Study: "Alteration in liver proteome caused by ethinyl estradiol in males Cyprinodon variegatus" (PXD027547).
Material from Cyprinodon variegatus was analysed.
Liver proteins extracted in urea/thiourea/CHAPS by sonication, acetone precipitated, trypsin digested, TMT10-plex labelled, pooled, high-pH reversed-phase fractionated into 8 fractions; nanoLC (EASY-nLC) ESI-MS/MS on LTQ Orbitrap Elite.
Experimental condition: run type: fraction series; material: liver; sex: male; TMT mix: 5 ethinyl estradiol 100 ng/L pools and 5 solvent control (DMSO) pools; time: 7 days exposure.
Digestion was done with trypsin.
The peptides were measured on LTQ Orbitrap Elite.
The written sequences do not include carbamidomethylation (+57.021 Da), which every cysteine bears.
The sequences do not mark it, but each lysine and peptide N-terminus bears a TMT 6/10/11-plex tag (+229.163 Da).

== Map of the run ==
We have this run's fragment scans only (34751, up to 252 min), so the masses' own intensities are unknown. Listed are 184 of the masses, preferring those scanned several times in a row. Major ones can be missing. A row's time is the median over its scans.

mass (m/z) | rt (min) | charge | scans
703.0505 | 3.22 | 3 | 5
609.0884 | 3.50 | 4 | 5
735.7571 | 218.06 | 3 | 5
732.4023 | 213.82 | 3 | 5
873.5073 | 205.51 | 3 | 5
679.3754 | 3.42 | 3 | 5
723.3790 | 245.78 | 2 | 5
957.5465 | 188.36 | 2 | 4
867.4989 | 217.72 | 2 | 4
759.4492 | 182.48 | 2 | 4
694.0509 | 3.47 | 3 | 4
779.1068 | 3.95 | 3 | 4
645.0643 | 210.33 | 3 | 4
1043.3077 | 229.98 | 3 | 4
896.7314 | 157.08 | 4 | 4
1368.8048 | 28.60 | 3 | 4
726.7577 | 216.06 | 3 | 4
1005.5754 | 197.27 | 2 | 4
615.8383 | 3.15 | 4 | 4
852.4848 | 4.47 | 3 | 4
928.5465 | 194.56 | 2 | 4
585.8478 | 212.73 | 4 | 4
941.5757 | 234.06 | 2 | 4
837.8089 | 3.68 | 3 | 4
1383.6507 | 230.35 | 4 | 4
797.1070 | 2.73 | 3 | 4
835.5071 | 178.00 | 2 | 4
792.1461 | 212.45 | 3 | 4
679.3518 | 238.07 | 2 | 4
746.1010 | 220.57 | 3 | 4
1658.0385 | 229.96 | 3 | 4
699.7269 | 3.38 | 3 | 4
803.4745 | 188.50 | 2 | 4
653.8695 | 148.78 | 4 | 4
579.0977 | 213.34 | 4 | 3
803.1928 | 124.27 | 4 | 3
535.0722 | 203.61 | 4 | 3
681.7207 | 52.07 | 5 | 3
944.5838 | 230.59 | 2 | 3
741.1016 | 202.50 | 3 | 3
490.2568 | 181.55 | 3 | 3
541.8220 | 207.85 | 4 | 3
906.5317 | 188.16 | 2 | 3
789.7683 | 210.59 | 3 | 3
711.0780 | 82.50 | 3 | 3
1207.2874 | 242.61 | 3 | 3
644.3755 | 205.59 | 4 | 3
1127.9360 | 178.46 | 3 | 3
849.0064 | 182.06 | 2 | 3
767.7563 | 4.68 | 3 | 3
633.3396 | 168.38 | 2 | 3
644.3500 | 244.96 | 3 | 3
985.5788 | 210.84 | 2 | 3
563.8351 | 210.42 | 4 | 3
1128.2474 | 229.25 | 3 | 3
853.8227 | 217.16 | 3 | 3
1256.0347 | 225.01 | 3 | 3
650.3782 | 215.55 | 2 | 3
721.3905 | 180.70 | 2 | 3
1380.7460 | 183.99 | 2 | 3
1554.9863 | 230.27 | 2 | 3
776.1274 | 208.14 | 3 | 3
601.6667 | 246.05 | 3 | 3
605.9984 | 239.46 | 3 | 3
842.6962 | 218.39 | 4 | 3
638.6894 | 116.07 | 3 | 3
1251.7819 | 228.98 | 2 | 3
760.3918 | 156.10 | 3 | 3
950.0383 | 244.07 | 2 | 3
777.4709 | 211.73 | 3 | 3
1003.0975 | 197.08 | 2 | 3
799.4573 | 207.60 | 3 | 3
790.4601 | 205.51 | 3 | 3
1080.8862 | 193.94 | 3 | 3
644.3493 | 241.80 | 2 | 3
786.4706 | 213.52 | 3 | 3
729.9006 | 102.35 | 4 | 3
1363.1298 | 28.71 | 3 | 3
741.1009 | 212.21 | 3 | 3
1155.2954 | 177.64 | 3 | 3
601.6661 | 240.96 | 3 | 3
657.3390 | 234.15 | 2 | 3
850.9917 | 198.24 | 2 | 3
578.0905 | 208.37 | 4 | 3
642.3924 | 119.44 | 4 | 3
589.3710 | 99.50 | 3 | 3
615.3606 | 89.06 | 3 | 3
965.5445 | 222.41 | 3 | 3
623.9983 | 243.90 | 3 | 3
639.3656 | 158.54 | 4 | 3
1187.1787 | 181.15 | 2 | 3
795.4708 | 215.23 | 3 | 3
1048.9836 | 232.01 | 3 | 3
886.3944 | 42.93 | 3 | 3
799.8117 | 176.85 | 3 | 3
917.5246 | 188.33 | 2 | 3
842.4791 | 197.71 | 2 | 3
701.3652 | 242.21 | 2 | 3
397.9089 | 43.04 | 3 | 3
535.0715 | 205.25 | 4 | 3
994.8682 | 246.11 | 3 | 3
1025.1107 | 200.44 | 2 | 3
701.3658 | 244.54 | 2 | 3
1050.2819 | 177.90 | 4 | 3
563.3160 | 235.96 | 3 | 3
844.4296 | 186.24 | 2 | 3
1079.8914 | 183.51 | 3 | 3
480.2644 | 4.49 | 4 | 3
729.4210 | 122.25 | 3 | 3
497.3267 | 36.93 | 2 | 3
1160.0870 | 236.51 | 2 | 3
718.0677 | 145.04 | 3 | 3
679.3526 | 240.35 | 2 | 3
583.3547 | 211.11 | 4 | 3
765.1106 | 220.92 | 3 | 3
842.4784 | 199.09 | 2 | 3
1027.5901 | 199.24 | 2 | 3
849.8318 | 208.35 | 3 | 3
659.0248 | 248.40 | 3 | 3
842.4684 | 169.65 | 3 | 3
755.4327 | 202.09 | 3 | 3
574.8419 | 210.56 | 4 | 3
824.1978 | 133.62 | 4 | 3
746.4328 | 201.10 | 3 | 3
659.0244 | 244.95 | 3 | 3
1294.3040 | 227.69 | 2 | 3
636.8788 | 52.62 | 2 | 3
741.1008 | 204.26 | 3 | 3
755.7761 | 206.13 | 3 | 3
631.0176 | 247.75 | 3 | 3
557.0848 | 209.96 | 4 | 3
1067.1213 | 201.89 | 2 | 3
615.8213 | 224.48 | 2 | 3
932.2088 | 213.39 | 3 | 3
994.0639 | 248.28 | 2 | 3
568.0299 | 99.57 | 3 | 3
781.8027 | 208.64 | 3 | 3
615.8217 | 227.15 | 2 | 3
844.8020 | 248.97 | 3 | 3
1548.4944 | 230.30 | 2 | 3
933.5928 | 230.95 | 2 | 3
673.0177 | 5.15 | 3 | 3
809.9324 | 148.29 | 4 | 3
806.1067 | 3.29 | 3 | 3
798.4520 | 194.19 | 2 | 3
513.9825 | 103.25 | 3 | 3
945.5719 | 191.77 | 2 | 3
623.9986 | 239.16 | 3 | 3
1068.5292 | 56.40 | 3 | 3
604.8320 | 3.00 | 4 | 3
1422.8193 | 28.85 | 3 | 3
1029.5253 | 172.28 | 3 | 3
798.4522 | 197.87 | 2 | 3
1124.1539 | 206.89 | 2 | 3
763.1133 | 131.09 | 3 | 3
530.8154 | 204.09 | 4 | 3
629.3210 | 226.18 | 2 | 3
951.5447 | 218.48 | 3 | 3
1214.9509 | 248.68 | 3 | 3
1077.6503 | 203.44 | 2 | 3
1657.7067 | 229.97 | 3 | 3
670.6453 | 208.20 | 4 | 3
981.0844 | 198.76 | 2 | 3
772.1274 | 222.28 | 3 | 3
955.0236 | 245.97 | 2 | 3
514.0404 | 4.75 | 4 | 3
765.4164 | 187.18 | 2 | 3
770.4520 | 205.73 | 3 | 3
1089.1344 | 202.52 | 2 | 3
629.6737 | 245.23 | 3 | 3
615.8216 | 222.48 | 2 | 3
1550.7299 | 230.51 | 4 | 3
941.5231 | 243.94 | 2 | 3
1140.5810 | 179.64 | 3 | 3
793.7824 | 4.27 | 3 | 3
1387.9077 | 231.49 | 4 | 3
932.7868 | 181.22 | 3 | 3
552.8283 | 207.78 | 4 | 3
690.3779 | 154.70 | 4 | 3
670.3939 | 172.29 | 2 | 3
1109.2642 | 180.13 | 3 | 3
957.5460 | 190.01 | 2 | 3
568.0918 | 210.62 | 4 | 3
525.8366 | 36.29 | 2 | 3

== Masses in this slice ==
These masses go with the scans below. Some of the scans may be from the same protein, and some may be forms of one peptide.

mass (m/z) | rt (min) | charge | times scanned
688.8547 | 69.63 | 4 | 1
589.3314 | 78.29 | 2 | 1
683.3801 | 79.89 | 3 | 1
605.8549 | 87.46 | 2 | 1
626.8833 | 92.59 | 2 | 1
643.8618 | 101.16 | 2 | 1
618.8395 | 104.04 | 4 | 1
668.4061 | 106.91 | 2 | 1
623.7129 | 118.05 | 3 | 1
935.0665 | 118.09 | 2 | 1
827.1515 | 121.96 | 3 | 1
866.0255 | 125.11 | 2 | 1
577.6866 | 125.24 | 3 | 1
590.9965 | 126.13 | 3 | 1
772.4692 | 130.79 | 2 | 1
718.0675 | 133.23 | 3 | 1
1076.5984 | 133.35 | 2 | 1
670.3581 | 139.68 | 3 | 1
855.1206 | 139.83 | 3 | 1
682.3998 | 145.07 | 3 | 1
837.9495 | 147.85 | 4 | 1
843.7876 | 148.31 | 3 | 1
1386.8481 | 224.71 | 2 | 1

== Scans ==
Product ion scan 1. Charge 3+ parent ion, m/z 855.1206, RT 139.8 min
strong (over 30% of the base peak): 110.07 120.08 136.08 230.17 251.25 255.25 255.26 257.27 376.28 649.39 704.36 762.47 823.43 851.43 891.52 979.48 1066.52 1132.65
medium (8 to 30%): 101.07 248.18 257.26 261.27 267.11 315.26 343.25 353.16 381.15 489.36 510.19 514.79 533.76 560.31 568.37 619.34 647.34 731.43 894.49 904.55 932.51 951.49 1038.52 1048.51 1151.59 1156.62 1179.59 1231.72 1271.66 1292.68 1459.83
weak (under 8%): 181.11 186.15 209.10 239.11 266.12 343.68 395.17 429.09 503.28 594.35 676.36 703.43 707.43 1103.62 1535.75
Assigned peaks:
immonium Q	101.07
immonium H	110.07
immonium F	120.08
internal AH-CO	181.11
internal AH	209.10
cleaved tag	230.17
internal HE-CO	239.11
internal GAH	266.12
internal HE	267.11
a1	315.26
b1	343.25
y1	376.28
internal N[Deamidated]GAH	381.15
internal GAHE	395.17
y2	489.36
b2	503.28
y6^2	514.79
b3	560.31
a4	619.34
b4	647.34
y3	649.39
a5	676.36
b5	704.36
y4	762.47
a6	823.43
b6	851.43
y5	891.52
a7	951.49
b7	979.48
a8	1038.52
b8-H2O	1048.51
b8	1066.52
y8	1156.62
b9	1179.59
y9	1271.66
b10	1292.68
Top candidate: LCGSGFQSIIN[Deamidated]GAHEICLK
Match confidence: 98%
From: Acetyl-CoA acyltransferase 2 (A0A3Q2ECR0)

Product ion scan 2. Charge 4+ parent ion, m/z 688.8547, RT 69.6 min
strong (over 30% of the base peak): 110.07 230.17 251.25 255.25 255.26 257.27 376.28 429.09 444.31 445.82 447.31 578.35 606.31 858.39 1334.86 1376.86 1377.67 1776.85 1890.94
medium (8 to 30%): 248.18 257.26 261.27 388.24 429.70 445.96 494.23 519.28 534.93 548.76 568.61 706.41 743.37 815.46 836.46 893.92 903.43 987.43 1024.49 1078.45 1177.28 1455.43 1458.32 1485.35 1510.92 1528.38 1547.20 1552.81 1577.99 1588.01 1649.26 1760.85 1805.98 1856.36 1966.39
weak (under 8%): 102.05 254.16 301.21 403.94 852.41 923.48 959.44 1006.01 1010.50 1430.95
Assigned peaks:
immonium E	102.05
immonium H	110.07
cleaved tag	230.17
b1	301.21
y1	376.28
b2	388.24
b6^2	429.70
y2	447.31
b7^2	494.23
b3	519.28
b12^3	534.93
b13^3	568.61
y3	578.35
b4	606.31
y4	706.41
b5	743.37
b13^2	852.41
b6	858.39
b14-H2O^2	893.92
a7	959.44
b7	987.43
Top candidate: ASMSHDEHPRPQTTLEQMAK
Match confidence: 99%
From: Acetyl-CoA acyltransferase 2 (A0A3Q2ECR0)

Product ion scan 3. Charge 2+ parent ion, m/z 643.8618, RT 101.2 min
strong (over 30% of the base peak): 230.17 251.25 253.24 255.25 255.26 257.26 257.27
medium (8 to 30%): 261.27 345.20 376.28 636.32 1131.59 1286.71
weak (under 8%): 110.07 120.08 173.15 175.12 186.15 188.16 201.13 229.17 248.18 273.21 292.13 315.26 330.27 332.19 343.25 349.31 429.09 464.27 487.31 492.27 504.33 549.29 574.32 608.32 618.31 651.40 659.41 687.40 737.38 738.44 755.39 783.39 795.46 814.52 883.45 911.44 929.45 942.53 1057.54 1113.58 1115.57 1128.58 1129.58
Assigned peaks:
immonium F	120.08
cleaved tag	230.17
b1	345.20
y1	376.28
a2	464.27
y2-NH3	487.31
b2	492.27
y2	504.33
b3	549.29
a4	608.32
b4-H2O	618.31
b4	636.32
y3	651.40
y4	738.44
a5	755.39
b5	783.39
y5	795.46
a6	883.45
b6	911.44
y6	942.53
precursor	1286.71
Top candidate: DFGSFQK
Match confidence: 99%
From: Superoxide dismutase (A0A3Q2DLC5)

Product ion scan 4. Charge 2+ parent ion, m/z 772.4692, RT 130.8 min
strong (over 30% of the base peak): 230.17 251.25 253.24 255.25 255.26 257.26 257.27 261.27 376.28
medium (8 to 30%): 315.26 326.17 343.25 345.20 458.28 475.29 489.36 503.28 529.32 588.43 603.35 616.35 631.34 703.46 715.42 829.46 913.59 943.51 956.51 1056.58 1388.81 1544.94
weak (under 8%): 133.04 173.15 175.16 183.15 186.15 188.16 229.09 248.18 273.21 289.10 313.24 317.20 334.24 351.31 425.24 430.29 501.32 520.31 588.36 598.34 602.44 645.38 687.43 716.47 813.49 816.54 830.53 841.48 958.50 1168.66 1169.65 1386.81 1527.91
Assigned peaks:
immonium C(cam)	133.04
cleaved tag	230.17
a1	315.26
internal PLD	326.17
b1	343.25
y1	376.28
internal PLDV	425.24
a2	475.29
y2	489.36
b2	503.28
y3	588.43
a3	603.35
b3	631.34
y4	703.46
a5	813.49
y5	816.54
b5	841.48
y6	913.59
b6	956.51
b8	1168.66
Top candidate: LCQPLDVLK
Match confidence: 99%
From: Mitochondrial dicarboxylate carrier (A0A3Q2D7N2)

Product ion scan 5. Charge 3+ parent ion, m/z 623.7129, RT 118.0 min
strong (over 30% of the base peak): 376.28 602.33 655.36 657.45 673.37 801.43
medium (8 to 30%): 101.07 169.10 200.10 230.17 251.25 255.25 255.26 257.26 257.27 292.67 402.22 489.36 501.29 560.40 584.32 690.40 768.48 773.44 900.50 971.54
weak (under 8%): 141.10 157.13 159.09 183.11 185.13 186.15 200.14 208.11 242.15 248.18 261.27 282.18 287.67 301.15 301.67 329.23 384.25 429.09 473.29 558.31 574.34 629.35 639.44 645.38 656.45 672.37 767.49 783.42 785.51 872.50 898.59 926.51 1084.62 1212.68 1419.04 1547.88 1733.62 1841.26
Assigned peaks:
immonium Q	101.07
internal PA-CO	141.10
internal AL-CO	157.13
internal PA	169.10
internal AL	185.13
internal AQ	200.10
cleaved tag	230.17
internal LQ	242.15
internal PAL	282.18
internal TAQ	301.15
y4^2	329.23
y1	376.28
b2	402.22
a3	473.29
y2	489.36
b3	501.29
y3	560.40
a4	574.34
b4-H2O	584.32
b4	602.33
y4-H2O	639.44
a5	645.38
b5-H2O	655.36
y4	657.45
b5	673.37
y5-NH3	768.48
a6	773.44
b6-H2O	783.42
y5	785.51
b6	801.43
a7	872.50
y6	898.59
b7	900.50
b8	971.54
b9	1084.62
b10	1212.68
Top candidate: GDVTAQVALQPALK
Match confidence: 99%
From: Superoxide dismutase (A0A3Q2DLC5)

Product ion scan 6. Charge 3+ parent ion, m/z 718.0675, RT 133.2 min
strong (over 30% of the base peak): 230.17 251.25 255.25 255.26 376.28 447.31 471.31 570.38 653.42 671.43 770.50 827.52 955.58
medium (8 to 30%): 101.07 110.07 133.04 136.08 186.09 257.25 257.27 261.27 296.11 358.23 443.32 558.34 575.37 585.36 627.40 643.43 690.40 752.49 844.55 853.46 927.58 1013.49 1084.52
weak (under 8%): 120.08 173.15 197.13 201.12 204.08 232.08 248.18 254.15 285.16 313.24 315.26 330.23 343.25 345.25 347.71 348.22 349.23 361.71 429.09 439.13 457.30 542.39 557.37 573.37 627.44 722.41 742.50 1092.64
Assigned peaks:
immonium Q	101.07
immonium C(cam)	133.04
immonium Y	136.08
internal GQ	186.09
internal VT	201.12
internal AC-CO	204.08
cleaved tag	230.17
internal AC	232.08
internal VGQ	285.16
a2	330.23
b2	358.23
y1	376.28
internal CYD	439.13
a3	443.32
y2	447.31
b3	471.31
a4	542.39
y3-NH3	558.34
b4	570.38
y3	575.37
a5	643.43
b5-H2O	653.42
b5	671.43
y4	690.40
a6	742.50
b6-H2O	752.49
b6	770.50
b7	827.52
y5	853.46
a8	927.58
b8	955.58
y6	1013.49
y7	1084.52
Top candidate: GALVTVGQLACYDQAK
Match confidence: 99%
From: Mitochondrial dicarboxylate carrier (A0A3Q2D7N2)

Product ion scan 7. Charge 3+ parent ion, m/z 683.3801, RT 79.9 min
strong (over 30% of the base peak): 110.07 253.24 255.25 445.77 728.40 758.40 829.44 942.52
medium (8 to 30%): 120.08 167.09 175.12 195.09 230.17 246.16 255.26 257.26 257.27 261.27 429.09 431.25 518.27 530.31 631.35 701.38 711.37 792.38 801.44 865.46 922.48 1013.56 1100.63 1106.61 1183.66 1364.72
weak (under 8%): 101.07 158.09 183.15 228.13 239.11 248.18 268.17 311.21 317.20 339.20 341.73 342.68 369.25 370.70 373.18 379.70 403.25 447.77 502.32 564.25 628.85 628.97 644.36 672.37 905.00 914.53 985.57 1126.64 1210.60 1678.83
Assigned peaks:
immonium H	110.07
y1-NH3	158.09
internal GH-CO	167.09
y1	175.12
internal GH	195.09
cleaved tag	230.17
y2	246.16
internal PLG	268.17
b1	317.20
internal PLGA	339.20
y4-NH3	373.18
a2	403.25
b2	431.25
a3	502.32
y6	518.27
b3	530.31
y7	631.35
b4	644.36
b5	701.38
y8-NH3	711.37
y8	728.40
b6	758.40
a7	801.44
b7	829.44
y9	865.46
a8	914.53
y10	922.48
b8	942.52
b9	1013.56
y12	1106.61
b10	1126.64
b11	1183.66
Top candidate: SNVNGGAIAIGHPLGASGAR
Match confidence: 99%
From: Acetyl-CoA acyltransferase 2 (A0A3Q2ECR0)

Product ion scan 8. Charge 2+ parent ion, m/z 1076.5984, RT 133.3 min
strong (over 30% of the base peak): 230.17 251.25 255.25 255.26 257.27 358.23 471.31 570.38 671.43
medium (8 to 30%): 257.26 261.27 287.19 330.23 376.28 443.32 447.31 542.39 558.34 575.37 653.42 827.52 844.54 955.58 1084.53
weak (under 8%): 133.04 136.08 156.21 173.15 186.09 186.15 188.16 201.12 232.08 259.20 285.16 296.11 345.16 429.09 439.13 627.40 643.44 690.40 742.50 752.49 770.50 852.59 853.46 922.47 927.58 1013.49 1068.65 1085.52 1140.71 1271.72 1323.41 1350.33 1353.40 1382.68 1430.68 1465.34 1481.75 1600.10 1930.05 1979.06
The same neutral mass as scan 6, in a different charge state and at about the same time. The peaks in common include scan 6's b8, y1, y2, y3, y4, y5, y6 and y7.
Assigned peaks:
immonium C(cam)	133.04
immonium Y	136.08
internal GQ	186.09
internal VT	201.12
cleaved tag	230.17
internal AC	232.08
a1	259.20
internal VGQ	285.16
b1	287.19
a2	330.23
internal LAC	345.16
b2	358.23
y1	376.28
internal CYD	439.13
a3	443.32
y2	447.31
b3	471.31
a4	542.39
y3-NH3	558.34
b4	570.38
y3	575.37
a5	643.44
b5-H2O	653.42
b5	671.43
y4	690.40
a6	742.50
b6-H2O	752.49
b6	770.50
b7	827.52
y5	853.46
a8	927.58
b8	955.58
y6	1013.49
b9	1068.65
y7	1084.53
y10	1382.68
y11	1481.75
Top candidate: GALVTVGQLACYDQAK
Match confidence: 99%
From: Mitochondrial dicarboxylate carrier (A0A3Q2D7N2)

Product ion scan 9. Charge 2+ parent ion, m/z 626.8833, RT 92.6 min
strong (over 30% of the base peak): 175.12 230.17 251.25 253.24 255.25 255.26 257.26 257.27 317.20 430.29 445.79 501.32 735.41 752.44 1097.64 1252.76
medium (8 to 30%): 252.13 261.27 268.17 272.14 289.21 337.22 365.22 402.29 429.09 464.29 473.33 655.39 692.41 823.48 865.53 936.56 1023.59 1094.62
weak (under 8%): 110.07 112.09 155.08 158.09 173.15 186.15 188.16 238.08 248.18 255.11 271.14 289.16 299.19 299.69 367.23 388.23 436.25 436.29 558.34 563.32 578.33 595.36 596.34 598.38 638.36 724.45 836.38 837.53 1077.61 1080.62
Assigned peaks:
immonium R-NH3	112.09
y1-NH3	158.09
y1	175.12
cleaved tag	230.17
internal PPG	252.13
internal PGI	268.17
y2-NH3	272.14
y2	289.16
a1	289.21
b1	317.20
internal PPGI	365.22
internal PGIV	367.23
y3	388.23
a2	402.29
b2	430.29
internal PPGIV	464.29
a3	473.33
b3	501.32
y5	558.34
internal PPGIVN	578.33
b4	598.38
y6-NH3	638.36
y6	655.39
a6	724.45
y7-NH3	735.41
b6	752.44
y8	823.48
a7	837.53
b7	865.53
y9	936.56
precursor	1252.76
Top candidate: SLAPPGIVNR
Match confidence: 99%
From: NADH dehydrogenase [ubiquinone] 1 subunit C2 (A0A3Q2ECA6)

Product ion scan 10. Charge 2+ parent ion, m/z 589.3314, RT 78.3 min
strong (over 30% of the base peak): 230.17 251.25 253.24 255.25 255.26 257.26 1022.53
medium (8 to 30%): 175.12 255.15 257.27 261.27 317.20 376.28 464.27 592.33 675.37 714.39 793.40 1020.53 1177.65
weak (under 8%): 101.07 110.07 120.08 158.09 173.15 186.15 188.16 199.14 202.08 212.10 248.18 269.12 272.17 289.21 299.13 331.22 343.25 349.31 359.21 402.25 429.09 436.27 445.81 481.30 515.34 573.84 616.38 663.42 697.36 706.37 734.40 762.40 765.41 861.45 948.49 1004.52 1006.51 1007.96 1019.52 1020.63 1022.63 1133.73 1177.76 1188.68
Assigned peaks:
immonium Q	101.07
immonium F	120.08
y1-NH3	158.09
y1	175.12
cleaved tag	230.17
a1	289.21
b1	317.20
a2	436.27
b2	464.27
b4	675.37
y6-NH3	697.36
y6	714.39
a5	734.40
b5	762.40
y7	861.45
precursor	1177.65
Top candidate: SFPNSLQR
Match confidence: 90%
From: Macroglobulin domain-containing protein (A0A3Q2DDH6)

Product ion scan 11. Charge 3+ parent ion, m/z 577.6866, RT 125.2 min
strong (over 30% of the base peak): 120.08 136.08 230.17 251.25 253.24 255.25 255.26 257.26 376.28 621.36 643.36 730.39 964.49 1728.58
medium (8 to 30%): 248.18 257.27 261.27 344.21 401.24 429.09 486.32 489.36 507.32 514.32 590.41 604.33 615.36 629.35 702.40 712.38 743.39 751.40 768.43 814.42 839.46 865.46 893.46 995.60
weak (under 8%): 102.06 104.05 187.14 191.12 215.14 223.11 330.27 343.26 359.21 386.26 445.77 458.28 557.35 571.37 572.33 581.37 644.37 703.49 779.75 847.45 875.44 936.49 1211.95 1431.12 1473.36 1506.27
Assigned peaks:
immonium E	102.06
cleaved tag	230.17
b1	359.21
y1	376.28
b2	458.28
y7-NH3^2	486.32
y2	489.36
y9-H2O^2	571.37
b3	572.33
y3	590.41
b4	629.35
y4	703.49
b5	743.39
b6	814.42
Top candidate: EVNGNALTLTLK
Match confidence: 90%
From: Cellular retinoic acid-binding protein 1 (A0A3Q2CK43)

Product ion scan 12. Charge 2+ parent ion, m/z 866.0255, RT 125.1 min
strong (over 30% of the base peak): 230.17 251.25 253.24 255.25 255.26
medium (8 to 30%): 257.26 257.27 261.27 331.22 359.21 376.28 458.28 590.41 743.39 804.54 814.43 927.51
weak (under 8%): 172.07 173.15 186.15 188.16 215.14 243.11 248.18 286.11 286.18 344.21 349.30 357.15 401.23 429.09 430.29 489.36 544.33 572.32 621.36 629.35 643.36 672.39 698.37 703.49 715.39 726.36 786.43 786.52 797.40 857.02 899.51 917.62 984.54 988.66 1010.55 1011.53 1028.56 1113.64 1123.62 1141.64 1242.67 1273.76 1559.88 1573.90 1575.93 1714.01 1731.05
The same neutral mass as scan 11, in a different charge state and at about the same time. Shared peaks include that scan's b3, b4, b5, b6, y1, y2, y3 and y4.
Assigned peaks:
cleaved tag	230.17
internal GNA	243.11
internal NGN	286.11
internal ALT	286.18
a1	331.22
internal NGNA	357.15
b1	359.21
y1	376.28
a2	430.29
b2	458.28
y2	489.36
a3	544.33
b3	572.32
y3	590.41
b4	629.35
y4	703.49
a5	715.39
b5-NH3	726.36
b5	743.39
a6	786.43
y5-H2O	786.52
b6-NH3	797.40
y5	804.54
b6	814.43
precursor-H2O^2	857.02
a7	899.51
y6	917.62
b7	927.51
y7	988.66
b8-H2O	1010.55
b8-NH3	1011.53
b8	1028.56
a9	1113.64
b9	1141.64
y10	1273.76
precursor	1731.05
Top candidate: EVNGNALTLTLK
Match confidence: 99%
From: Cellular retinoic acid-binding protein 1 (A0A3Q2CK43)

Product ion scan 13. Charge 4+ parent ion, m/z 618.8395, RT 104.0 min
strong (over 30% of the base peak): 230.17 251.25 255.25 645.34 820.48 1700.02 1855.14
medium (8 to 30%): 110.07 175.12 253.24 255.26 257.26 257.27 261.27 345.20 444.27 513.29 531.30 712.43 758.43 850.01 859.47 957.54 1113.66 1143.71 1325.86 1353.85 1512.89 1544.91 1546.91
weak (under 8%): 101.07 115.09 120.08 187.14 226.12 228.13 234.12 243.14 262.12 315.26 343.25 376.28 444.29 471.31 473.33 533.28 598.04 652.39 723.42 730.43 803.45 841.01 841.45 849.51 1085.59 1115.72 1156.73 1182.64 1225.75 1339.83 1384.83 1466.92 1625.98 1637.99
Assigned peaks:
immonium Q	101.07
immonium H	110.07
immonium F	120.08
y1	175.12
cleaved tag	230.17
b1	345.20
b2	444.27
y4	444.29
b3-H2O	513.29
b3	531.30
internal PAAHGV	533.28
b4	645.34
y6	652.39
y7	723.42
a5	730.43
b5	758.43
y8-NH3	803.45
y8	820.48
b6	859.47
y9	957.54
y10	1085.59
y11	1182.64
Top candidate: DVSNLTINFGPQHPAAHGVLR
Match confidence: 99%
From: NADH dehydrogenase [ubiquinone] iron-sulfur protein 2, mitochondrial (A0A3Q2DY08)

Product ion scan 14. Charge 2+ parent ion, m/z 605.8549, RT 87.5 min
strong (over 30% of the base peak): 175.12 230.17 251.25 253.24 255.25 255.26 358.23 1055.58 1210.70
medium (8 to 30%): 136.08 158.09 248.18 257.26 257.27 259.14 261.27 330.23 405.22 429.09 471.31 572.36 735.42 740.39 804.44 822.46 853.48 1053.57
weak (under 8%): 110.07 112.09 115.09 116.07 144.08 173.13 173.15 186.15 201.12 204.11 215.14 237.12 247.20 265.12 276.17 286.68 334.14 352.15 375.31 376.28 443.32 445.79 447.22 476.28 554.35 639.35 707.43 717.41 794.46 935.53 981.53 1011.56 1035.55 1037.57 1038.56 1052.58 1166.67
Assigned peaks:
immonium R-NH3	112.09
immonium Y	136.08
y1-NH3	158.09
y1	175.12
cleaved tag	230.17
y2-NH3	259.14
y2	276.17
a1	330.23
internal TYS-H2O	334.14
internal TYS	352.15
b1	358.23
a2	443.32
b2	471.31
y4	476.28
b3-H2O	554.35
b3	572.36
y5	639.35
a4	707.43
b4-H2O	717.41
b4	735.42
y6	740.39
a5	794.46
b5-H2O	804.44
b5	822.46
y7	853.48
b6	935.53
precursor	1210.70
Top candidate: QITYSLTR
Match confidence: 99%
From: Mitochondrial dicarboxylate carrier (A0A3Q2D7N2)

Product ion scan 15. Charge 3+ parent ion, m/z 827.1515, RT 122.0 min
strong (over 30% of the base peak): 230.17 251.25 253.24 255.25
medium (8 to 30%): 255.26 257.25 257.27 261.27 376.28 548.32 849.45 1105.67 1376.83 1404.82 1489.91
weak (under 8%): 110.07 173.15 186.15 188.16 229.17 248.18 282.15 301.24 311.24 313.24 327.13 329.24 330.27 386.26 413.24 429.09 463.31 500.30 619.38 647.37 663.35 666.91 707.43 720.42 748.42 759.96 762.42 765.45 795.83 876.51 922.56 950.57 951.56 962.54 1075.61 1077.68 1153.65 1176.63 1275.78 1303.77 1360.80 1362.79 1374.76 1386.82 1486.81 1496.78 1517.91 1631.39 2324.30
Assigned peaks:
cleaved tag	230.17
a1	301.24
b1	329.24
y1	376.28
b2	386.26
internal PTTI	413.24
b3	500.30
y3	548.32
a4	619.38
b4	647.37
y4	663.35
a5	720.42
b5	748.42
y5	762.42
y6	849.45
y7	962.54
a6	1077.68
b6	1105.67
a8	1275.78
b8	1303.77
y11	1374.76
a9	1376.83
b9-H2O	1386.82
b9	1404.82
a10	1489.91
b10	1517.91
Top candidate: VGNFTKPTTIISVDGDK
Match confidence: 99%
From: Cellular retinoic acid-binding protein 1 (A0A3Q2CK43)

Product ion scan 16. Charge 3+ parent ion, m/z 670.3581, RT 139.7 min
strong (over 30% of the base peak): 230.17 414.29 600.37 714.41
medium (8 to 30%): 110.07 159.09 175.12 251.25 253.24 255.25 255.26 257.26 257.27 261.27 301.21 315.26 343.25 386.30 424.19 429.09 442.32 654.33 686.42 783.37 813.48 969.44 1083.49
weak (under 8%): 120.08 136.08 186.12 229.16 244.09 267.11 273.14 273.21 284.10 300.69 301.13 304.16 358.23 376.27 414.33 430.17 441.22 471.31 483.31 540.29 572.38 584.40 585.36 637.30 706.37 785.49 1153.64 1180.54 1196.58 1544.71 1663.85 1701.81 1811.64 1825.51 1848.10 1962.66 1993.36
Assigned peaks:
immonium H	110.07
immonium W	159.09
y1	175.12
cleaved tag	230.17
internal EN	244.09
internal HE	267.11
internal WN-CO	273.14
a1	273.21
internal WN	301.13
b1	301.21
y2	304.16
a2	386.30
b2	414.29
y3-NH3	424.19
internal NWE	430.17
y3	441.22
y4	540.29
a3	572.38
b3	600.37
y5-NH3	637.30
y5	654.33
a4	686.42
b4	714.41
y6	783.37
a5	785.49
b5	813.48
y7	969.44
y8	1083.49
y9	1196.58
Top candidate: AIWNVINWENVHER
Match confidence: 99%
From: Superoxide dismutase (A0A3Q2DLC5)

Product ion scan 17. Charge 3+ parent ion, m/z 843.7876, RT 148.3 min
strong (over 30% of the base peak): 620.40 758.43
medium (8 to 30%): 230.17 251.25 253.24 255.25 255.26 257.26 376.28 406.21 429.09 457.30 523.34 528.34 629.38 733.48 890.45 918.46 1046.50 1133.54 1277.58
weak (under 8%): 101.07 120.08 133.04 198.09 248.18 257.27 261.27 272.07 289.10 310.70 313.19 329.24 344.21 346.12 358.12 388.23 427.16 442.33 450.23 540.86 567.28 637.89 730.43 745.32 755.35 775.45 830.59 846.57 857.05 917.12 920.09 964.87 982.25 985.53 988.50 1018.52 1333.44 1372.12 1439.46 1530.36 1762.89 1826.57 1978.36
Assigned peaks:
immonium Q	101.07
immonium F	120.08
immonium C(cam)	133.04
cleaved tag	230.17
internal CQ	289.10
y3^2	310.70
b1	344.21
y1	376.28
b2	457.30
y2	523.34
b3	528.34
y3	620.40
b4	629.38
a5	730.43
y4	733.48
b5	758.43
y5	846.57
b6	918.46
a7	1018.52
b7	1046.50
b8	1133.54
b10	1277.58
Top candidate: NLATECQSSGYSGVLIPFK
Match confidence: 99%
From: Dehydrogenase/reductase SDR family member 11 (A0A3Q2EE03)

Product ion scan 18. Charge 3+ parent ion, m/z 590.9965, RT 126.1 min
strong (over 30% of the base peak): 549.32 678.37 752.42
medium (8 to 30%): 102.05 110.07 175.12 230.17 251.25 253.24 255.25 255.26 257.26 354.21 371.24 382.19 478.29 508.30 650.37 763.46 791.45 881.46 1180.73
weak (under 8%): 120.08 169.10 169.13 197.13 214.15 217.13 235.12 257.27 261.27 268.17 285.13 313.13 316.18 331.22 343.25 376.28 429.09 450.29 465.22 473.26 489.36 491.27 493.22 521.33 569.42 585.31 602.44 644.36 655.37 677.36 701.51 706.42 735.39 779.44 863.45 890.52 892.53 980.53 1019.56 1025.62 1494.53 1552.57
Assigned peaks:
immonium E	102.05
immonium H	110.07
immonium F	120.08
internal PV-CO	169.13
y1	175.12
internal PV	197.13
cleaved tag	230.17
internal HP	235.12
internal FH	285.13
b1	331.22
y3-NH3	354.21
y3	371.24
internal PFH	382.19
a2	450.29
b2	478.29
y4-NH3	491.27
y4	508.30
a3	521.33
b3	549.32
a4	650.37
y5	655.37
b4	678.37
y6-NH3	735.39
y6	752.42
a5	763.46
b5	791.45
y7-H2O	863.45
y7	881.46
b6	890.52
y8	980.53
b7	1019.56
Top candidate: TFAEIVEPFHPVR
Match confidence: 99%
From: NADH dehydrogenase [ubiquinone] 1 subunit C2 (A0A3Q2ECA6)

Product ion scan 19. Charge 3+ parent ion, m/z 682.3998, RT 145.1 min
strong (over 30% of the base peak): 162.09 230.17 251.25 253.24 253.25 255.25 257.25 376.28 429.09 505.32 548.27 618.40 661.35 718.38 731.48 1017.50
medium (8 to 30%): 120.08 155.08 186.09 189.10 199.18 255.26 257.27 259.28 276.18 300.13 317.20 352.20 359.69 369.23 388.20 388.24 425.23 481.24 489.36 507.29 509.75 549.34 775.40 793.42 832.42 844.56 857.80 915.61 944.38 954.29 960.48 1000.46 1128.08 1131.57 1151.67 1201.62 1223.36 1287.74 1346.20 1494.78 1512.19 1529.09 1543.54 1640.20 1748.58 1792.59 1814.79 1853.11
Assigned peaks:
cleaved tag	230.17
internal GGGQ	300.13
b1	317.20
y1	376.28
b2	388.24
y2	505.32
b3	548.27
y3	618.40
b4	661.35
b5	718.38
y4	731.48
b6	775.40
b7	832.42
y5	844.56
y6	915.61
b8	960.48
b9-NH3	1000.46
b9	1017.50
b11	1201.62
Top candidate: SACIGGGQGIAIILEK
Match confidence: 99%
From: Acetyl-CoA acyltransferase 2 (A0A3Q2ECR0)

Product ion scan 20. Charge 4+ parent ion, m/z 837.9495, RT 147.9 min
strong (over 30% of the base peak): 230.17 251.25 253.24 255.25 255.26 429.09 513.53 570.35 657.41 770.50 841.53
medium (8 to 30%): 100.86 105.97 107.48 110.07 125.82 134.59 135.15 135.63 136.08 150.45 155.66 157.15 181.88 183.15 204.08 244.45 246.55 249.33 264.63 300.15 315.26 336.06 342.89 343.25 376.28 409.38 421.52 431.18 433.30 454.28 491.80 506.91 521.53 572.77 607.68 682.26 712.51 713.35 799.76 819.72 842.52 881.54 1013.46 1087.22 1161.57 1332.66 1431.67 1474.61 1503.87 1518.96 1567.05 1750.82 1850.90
Assigned peaks: nothing assigned
Top candidate: no reliable match

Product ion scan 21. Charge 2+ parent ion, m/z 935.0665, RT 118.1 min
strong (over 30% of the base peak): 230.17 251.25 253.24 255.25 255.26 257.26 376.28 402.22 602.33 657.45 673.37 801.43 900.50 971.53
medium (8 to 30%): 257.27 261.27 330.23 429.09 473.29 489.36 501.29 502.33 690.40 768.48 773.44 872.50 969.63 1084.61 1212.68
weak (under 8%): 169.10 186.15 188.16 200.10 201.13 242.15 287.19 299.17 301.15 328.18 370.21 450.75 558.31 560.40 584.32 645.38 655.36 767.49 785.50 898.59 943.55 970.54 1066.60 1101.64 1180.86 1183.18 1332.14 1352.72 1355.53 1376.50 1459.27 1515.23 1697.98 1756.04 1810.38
Same neutral mass as scan 5, in a different charge state and at about the same time. Shared peaks include that scan's b9, b10, y1, y2, y3, y4, y5 and y6.
Assigned peaks:
internal PA	169.10
internal AQ	200.10
cleaved tag	230.17
internal LQ	242.15
b1	287.19
internal AQV	299.17
internal TAQ	301.15
internal AQVA	370.21
y1	376.28
b2	402.22
a3	473.29
y2	489.36
b3	501.29
y3	560.40
b4-H2O	584.32
b4	602.33
a5	645.38
b5-H2O	655.36
y4	657.45
b5	673.37
y5-NH3	768.48
a6	773.44
y5	785.50
b6	801.43
a7	872.50
y6	898.59
b7	900.50
a8	943.55
y7	969.63
b8	971.53
b9-H2O	1066.60
b9	1084.61
b10	1212.68
Top candidate: GDVTAQVALQPALK
Match confidence: 99%
From: Superoxide dismutase (A0A3Q2DLC5)

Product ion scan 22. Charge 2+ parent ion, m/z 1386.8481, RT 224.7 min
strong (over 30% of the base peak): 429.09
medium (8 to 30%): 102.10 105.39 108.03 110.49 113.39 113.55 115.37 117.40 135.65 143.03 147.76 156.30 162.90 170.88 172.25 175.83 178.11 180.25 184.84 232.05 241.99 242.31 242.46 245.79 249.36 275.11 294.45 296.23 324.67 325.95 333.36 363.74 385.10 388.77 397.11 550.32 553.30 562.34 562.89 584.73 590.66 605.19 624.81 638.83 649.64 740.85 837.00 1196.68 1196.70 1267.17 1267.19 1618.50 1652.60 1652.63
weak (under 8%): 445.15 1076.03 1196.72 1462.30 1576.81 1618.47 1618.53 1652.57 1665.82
Assigned peaks: nothing assigned
Top candidate: none found

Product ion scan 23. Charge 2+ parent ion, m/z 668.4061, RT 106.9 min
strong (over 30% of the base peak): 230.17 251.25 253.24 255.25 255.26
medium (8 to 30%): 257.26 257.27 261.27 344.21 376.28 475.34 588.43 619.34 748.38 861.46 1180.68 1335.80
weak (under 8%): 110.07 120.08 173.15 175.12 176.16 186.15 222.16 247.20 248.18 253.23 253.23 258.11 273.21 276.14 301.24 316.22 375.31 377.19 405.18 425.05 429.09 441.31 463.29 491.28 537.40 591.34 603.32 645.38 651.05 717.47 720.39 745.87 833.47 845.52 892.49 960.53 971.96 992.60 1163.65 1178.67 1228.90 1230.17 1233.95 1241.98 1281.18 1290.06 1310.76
Assigned peaks:
immonium F	120.08
cleaved tag	230.17
a1	316.22
b1	344.21
y1	376.28
internal FQE	405.18
a2	463.29
y2	475.34
b2	491.28
y3	588.43
a3	591.34
b3	619.34
y4	717.47
a4	720.39
b4	748.38
a5	833.47
y5	845.52
b5	861.46
b6	960.53
y6	992.60
precursor	1335.80
Top candidate: NFQELVK
Match confidence: 99%
From: Macroglobulin domain-containing protein (A0A3Q2DDH6)

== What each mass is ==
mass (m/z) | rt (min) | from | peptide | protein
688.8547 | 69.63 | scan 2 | ASMSHDEHPRPQTTLEQMAK | Acetyl-CoA acyltransferase 2 (A0A3Q2ECR0)
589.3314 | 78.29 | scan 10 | SFPNSLQR | Macroglobulin domain-containing protein (A0A3Q2DDH6)
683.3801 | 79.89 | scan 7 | SNVNGGAIAIGHPLGASGAR | Acetyl-CoA acyltransferase 2 (A0A3Q2ECR0)
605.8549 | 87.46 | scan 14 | QITYSLTR | Mitochondrial dicarboxylate carrier (A0A3Q2D7N2)
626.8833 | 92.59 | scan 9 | SLAPPGIVNR | NADH dehydrogenase [ubiquinone] 1 subunit C2 (A0A3Q2ECA6)
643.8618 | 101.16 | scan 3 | DFGSFQK | Superoxide dismutase (A0A3Q2DLC5)
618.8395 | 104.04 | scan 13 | DVSNLTINFGPQHPAAHGVLR | NADH dehydrogenase [ubiquinone] iron-sulfur protein 2, mitochondrial (A0A3Q2DY08)
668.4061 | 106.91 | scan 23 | NFQELVK | Macroglobulin domain-containing protein (A0A3Q2DDH6)
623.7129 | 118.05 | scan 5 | GDVTAQVALQPALK | Superoxide dismutase (A0A3Q2DLC5)
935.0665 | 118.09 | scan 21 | GDVTAQVALQPALK | Superoxide dismutase (A0A3Q2DLC5)
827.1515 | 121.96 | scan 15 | VGNFTKPTTIISVDGDK | Cellular retinoic acid-binding protein 1 (A0A3Q2CK43)
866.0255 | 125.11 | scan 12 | EVNGNALTLTLK | Cellular retinoic acid-binding protein 1 (A0A3Q2CK43)
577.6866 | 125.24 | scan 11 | EVNGNALTLTLK | Cellular retinoic acid-binding protein 1 (A0A3Q2CK43)
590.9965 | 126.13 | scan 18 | TFAEIVEPFHPVR | NADH dehydrogenase [ubiquinone] 1 subunit C2 (A0A3Q2ECA6)
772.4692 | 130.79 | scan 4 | LCQPLDVLK | Mitochondrial dicarboxylate carrier (A0A3Q2D7N2)
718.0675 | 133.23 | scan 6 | GALVTVGQLACYDQAK | Mitochondrial dicarboxylate carrier (A0A3Q2D7N2)
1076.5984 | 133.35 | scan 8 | GALVTVGQLACYDQAK | Mitochondrial dicarboxylate carrier (A0A3Q2D7N2)
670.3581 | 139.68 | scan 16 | AIWNVINWENVHER | Superoxide dismutase (A0A3Q2DLC5)
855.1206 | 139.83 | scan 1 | LCGSGFQSIIN[Deamidated]GAHEICLK | Acetyl-CoA acyltransferase 2 (A0A3Q2ECR0)
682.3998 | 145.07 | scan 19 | SACIGGGQGIAIILEK | Acetyl-CoA acyltransferase 2 (A0A3Q2ECR0)
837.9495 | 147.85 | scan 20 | unlabelled | -
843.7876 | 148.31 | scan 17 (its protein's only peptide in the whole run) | NLATECQSSGYSGVLIPFK | Dehydrogenase/reductase SDR family member 11 (A0A3Q2EE03) (rests on one peptide)
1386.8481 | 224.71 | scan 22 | unlabelled | -

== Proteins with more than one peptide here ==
- Scans 1, 2, 7 and 19: 4 peptides of Acetyl-CoA acyltransferase 2 (A0A3Q2ECR0). These scans cover residues 91-109, 215-234, 342-361 and 381-396 of its 397 residues.
- Scans 3, 5, 16 and 21: 3 peptides of Superoxide dismutase (A0A3Q2DLC5). These scans cover residues 79-92, 127-133 and 206-219 of its 225 residues.
- Scans 4, 6, 8 and 14: 3 peptides of Mitochondrial dicarboxylate carrier (A0A3Q2D7N2). These scans cover residues 70-77, 170-185 and 215-223 of its 286 residues.
- Scans 9 and 18: 2 peptides of NADH dehydrogenase [ubiquinone] 1 subunit C2 (A0A3Q2ECA6). These scans cover residues 10-19 and 98-110 of its 110 residues.
- Scans 10 and 23: 2 peptides of Macroglobulin domain-containing protein (A0A3Q2DDH6). These scans cover residues 84-90 and 266-273 of its 318 residues.
- Scans 11, 12 and 15: 2 peptides of Cellular retinoic acid-binding protein 1 (A0A3Q2CK43). These scans cover residues 78-94 and 153-164 of its 178 residues.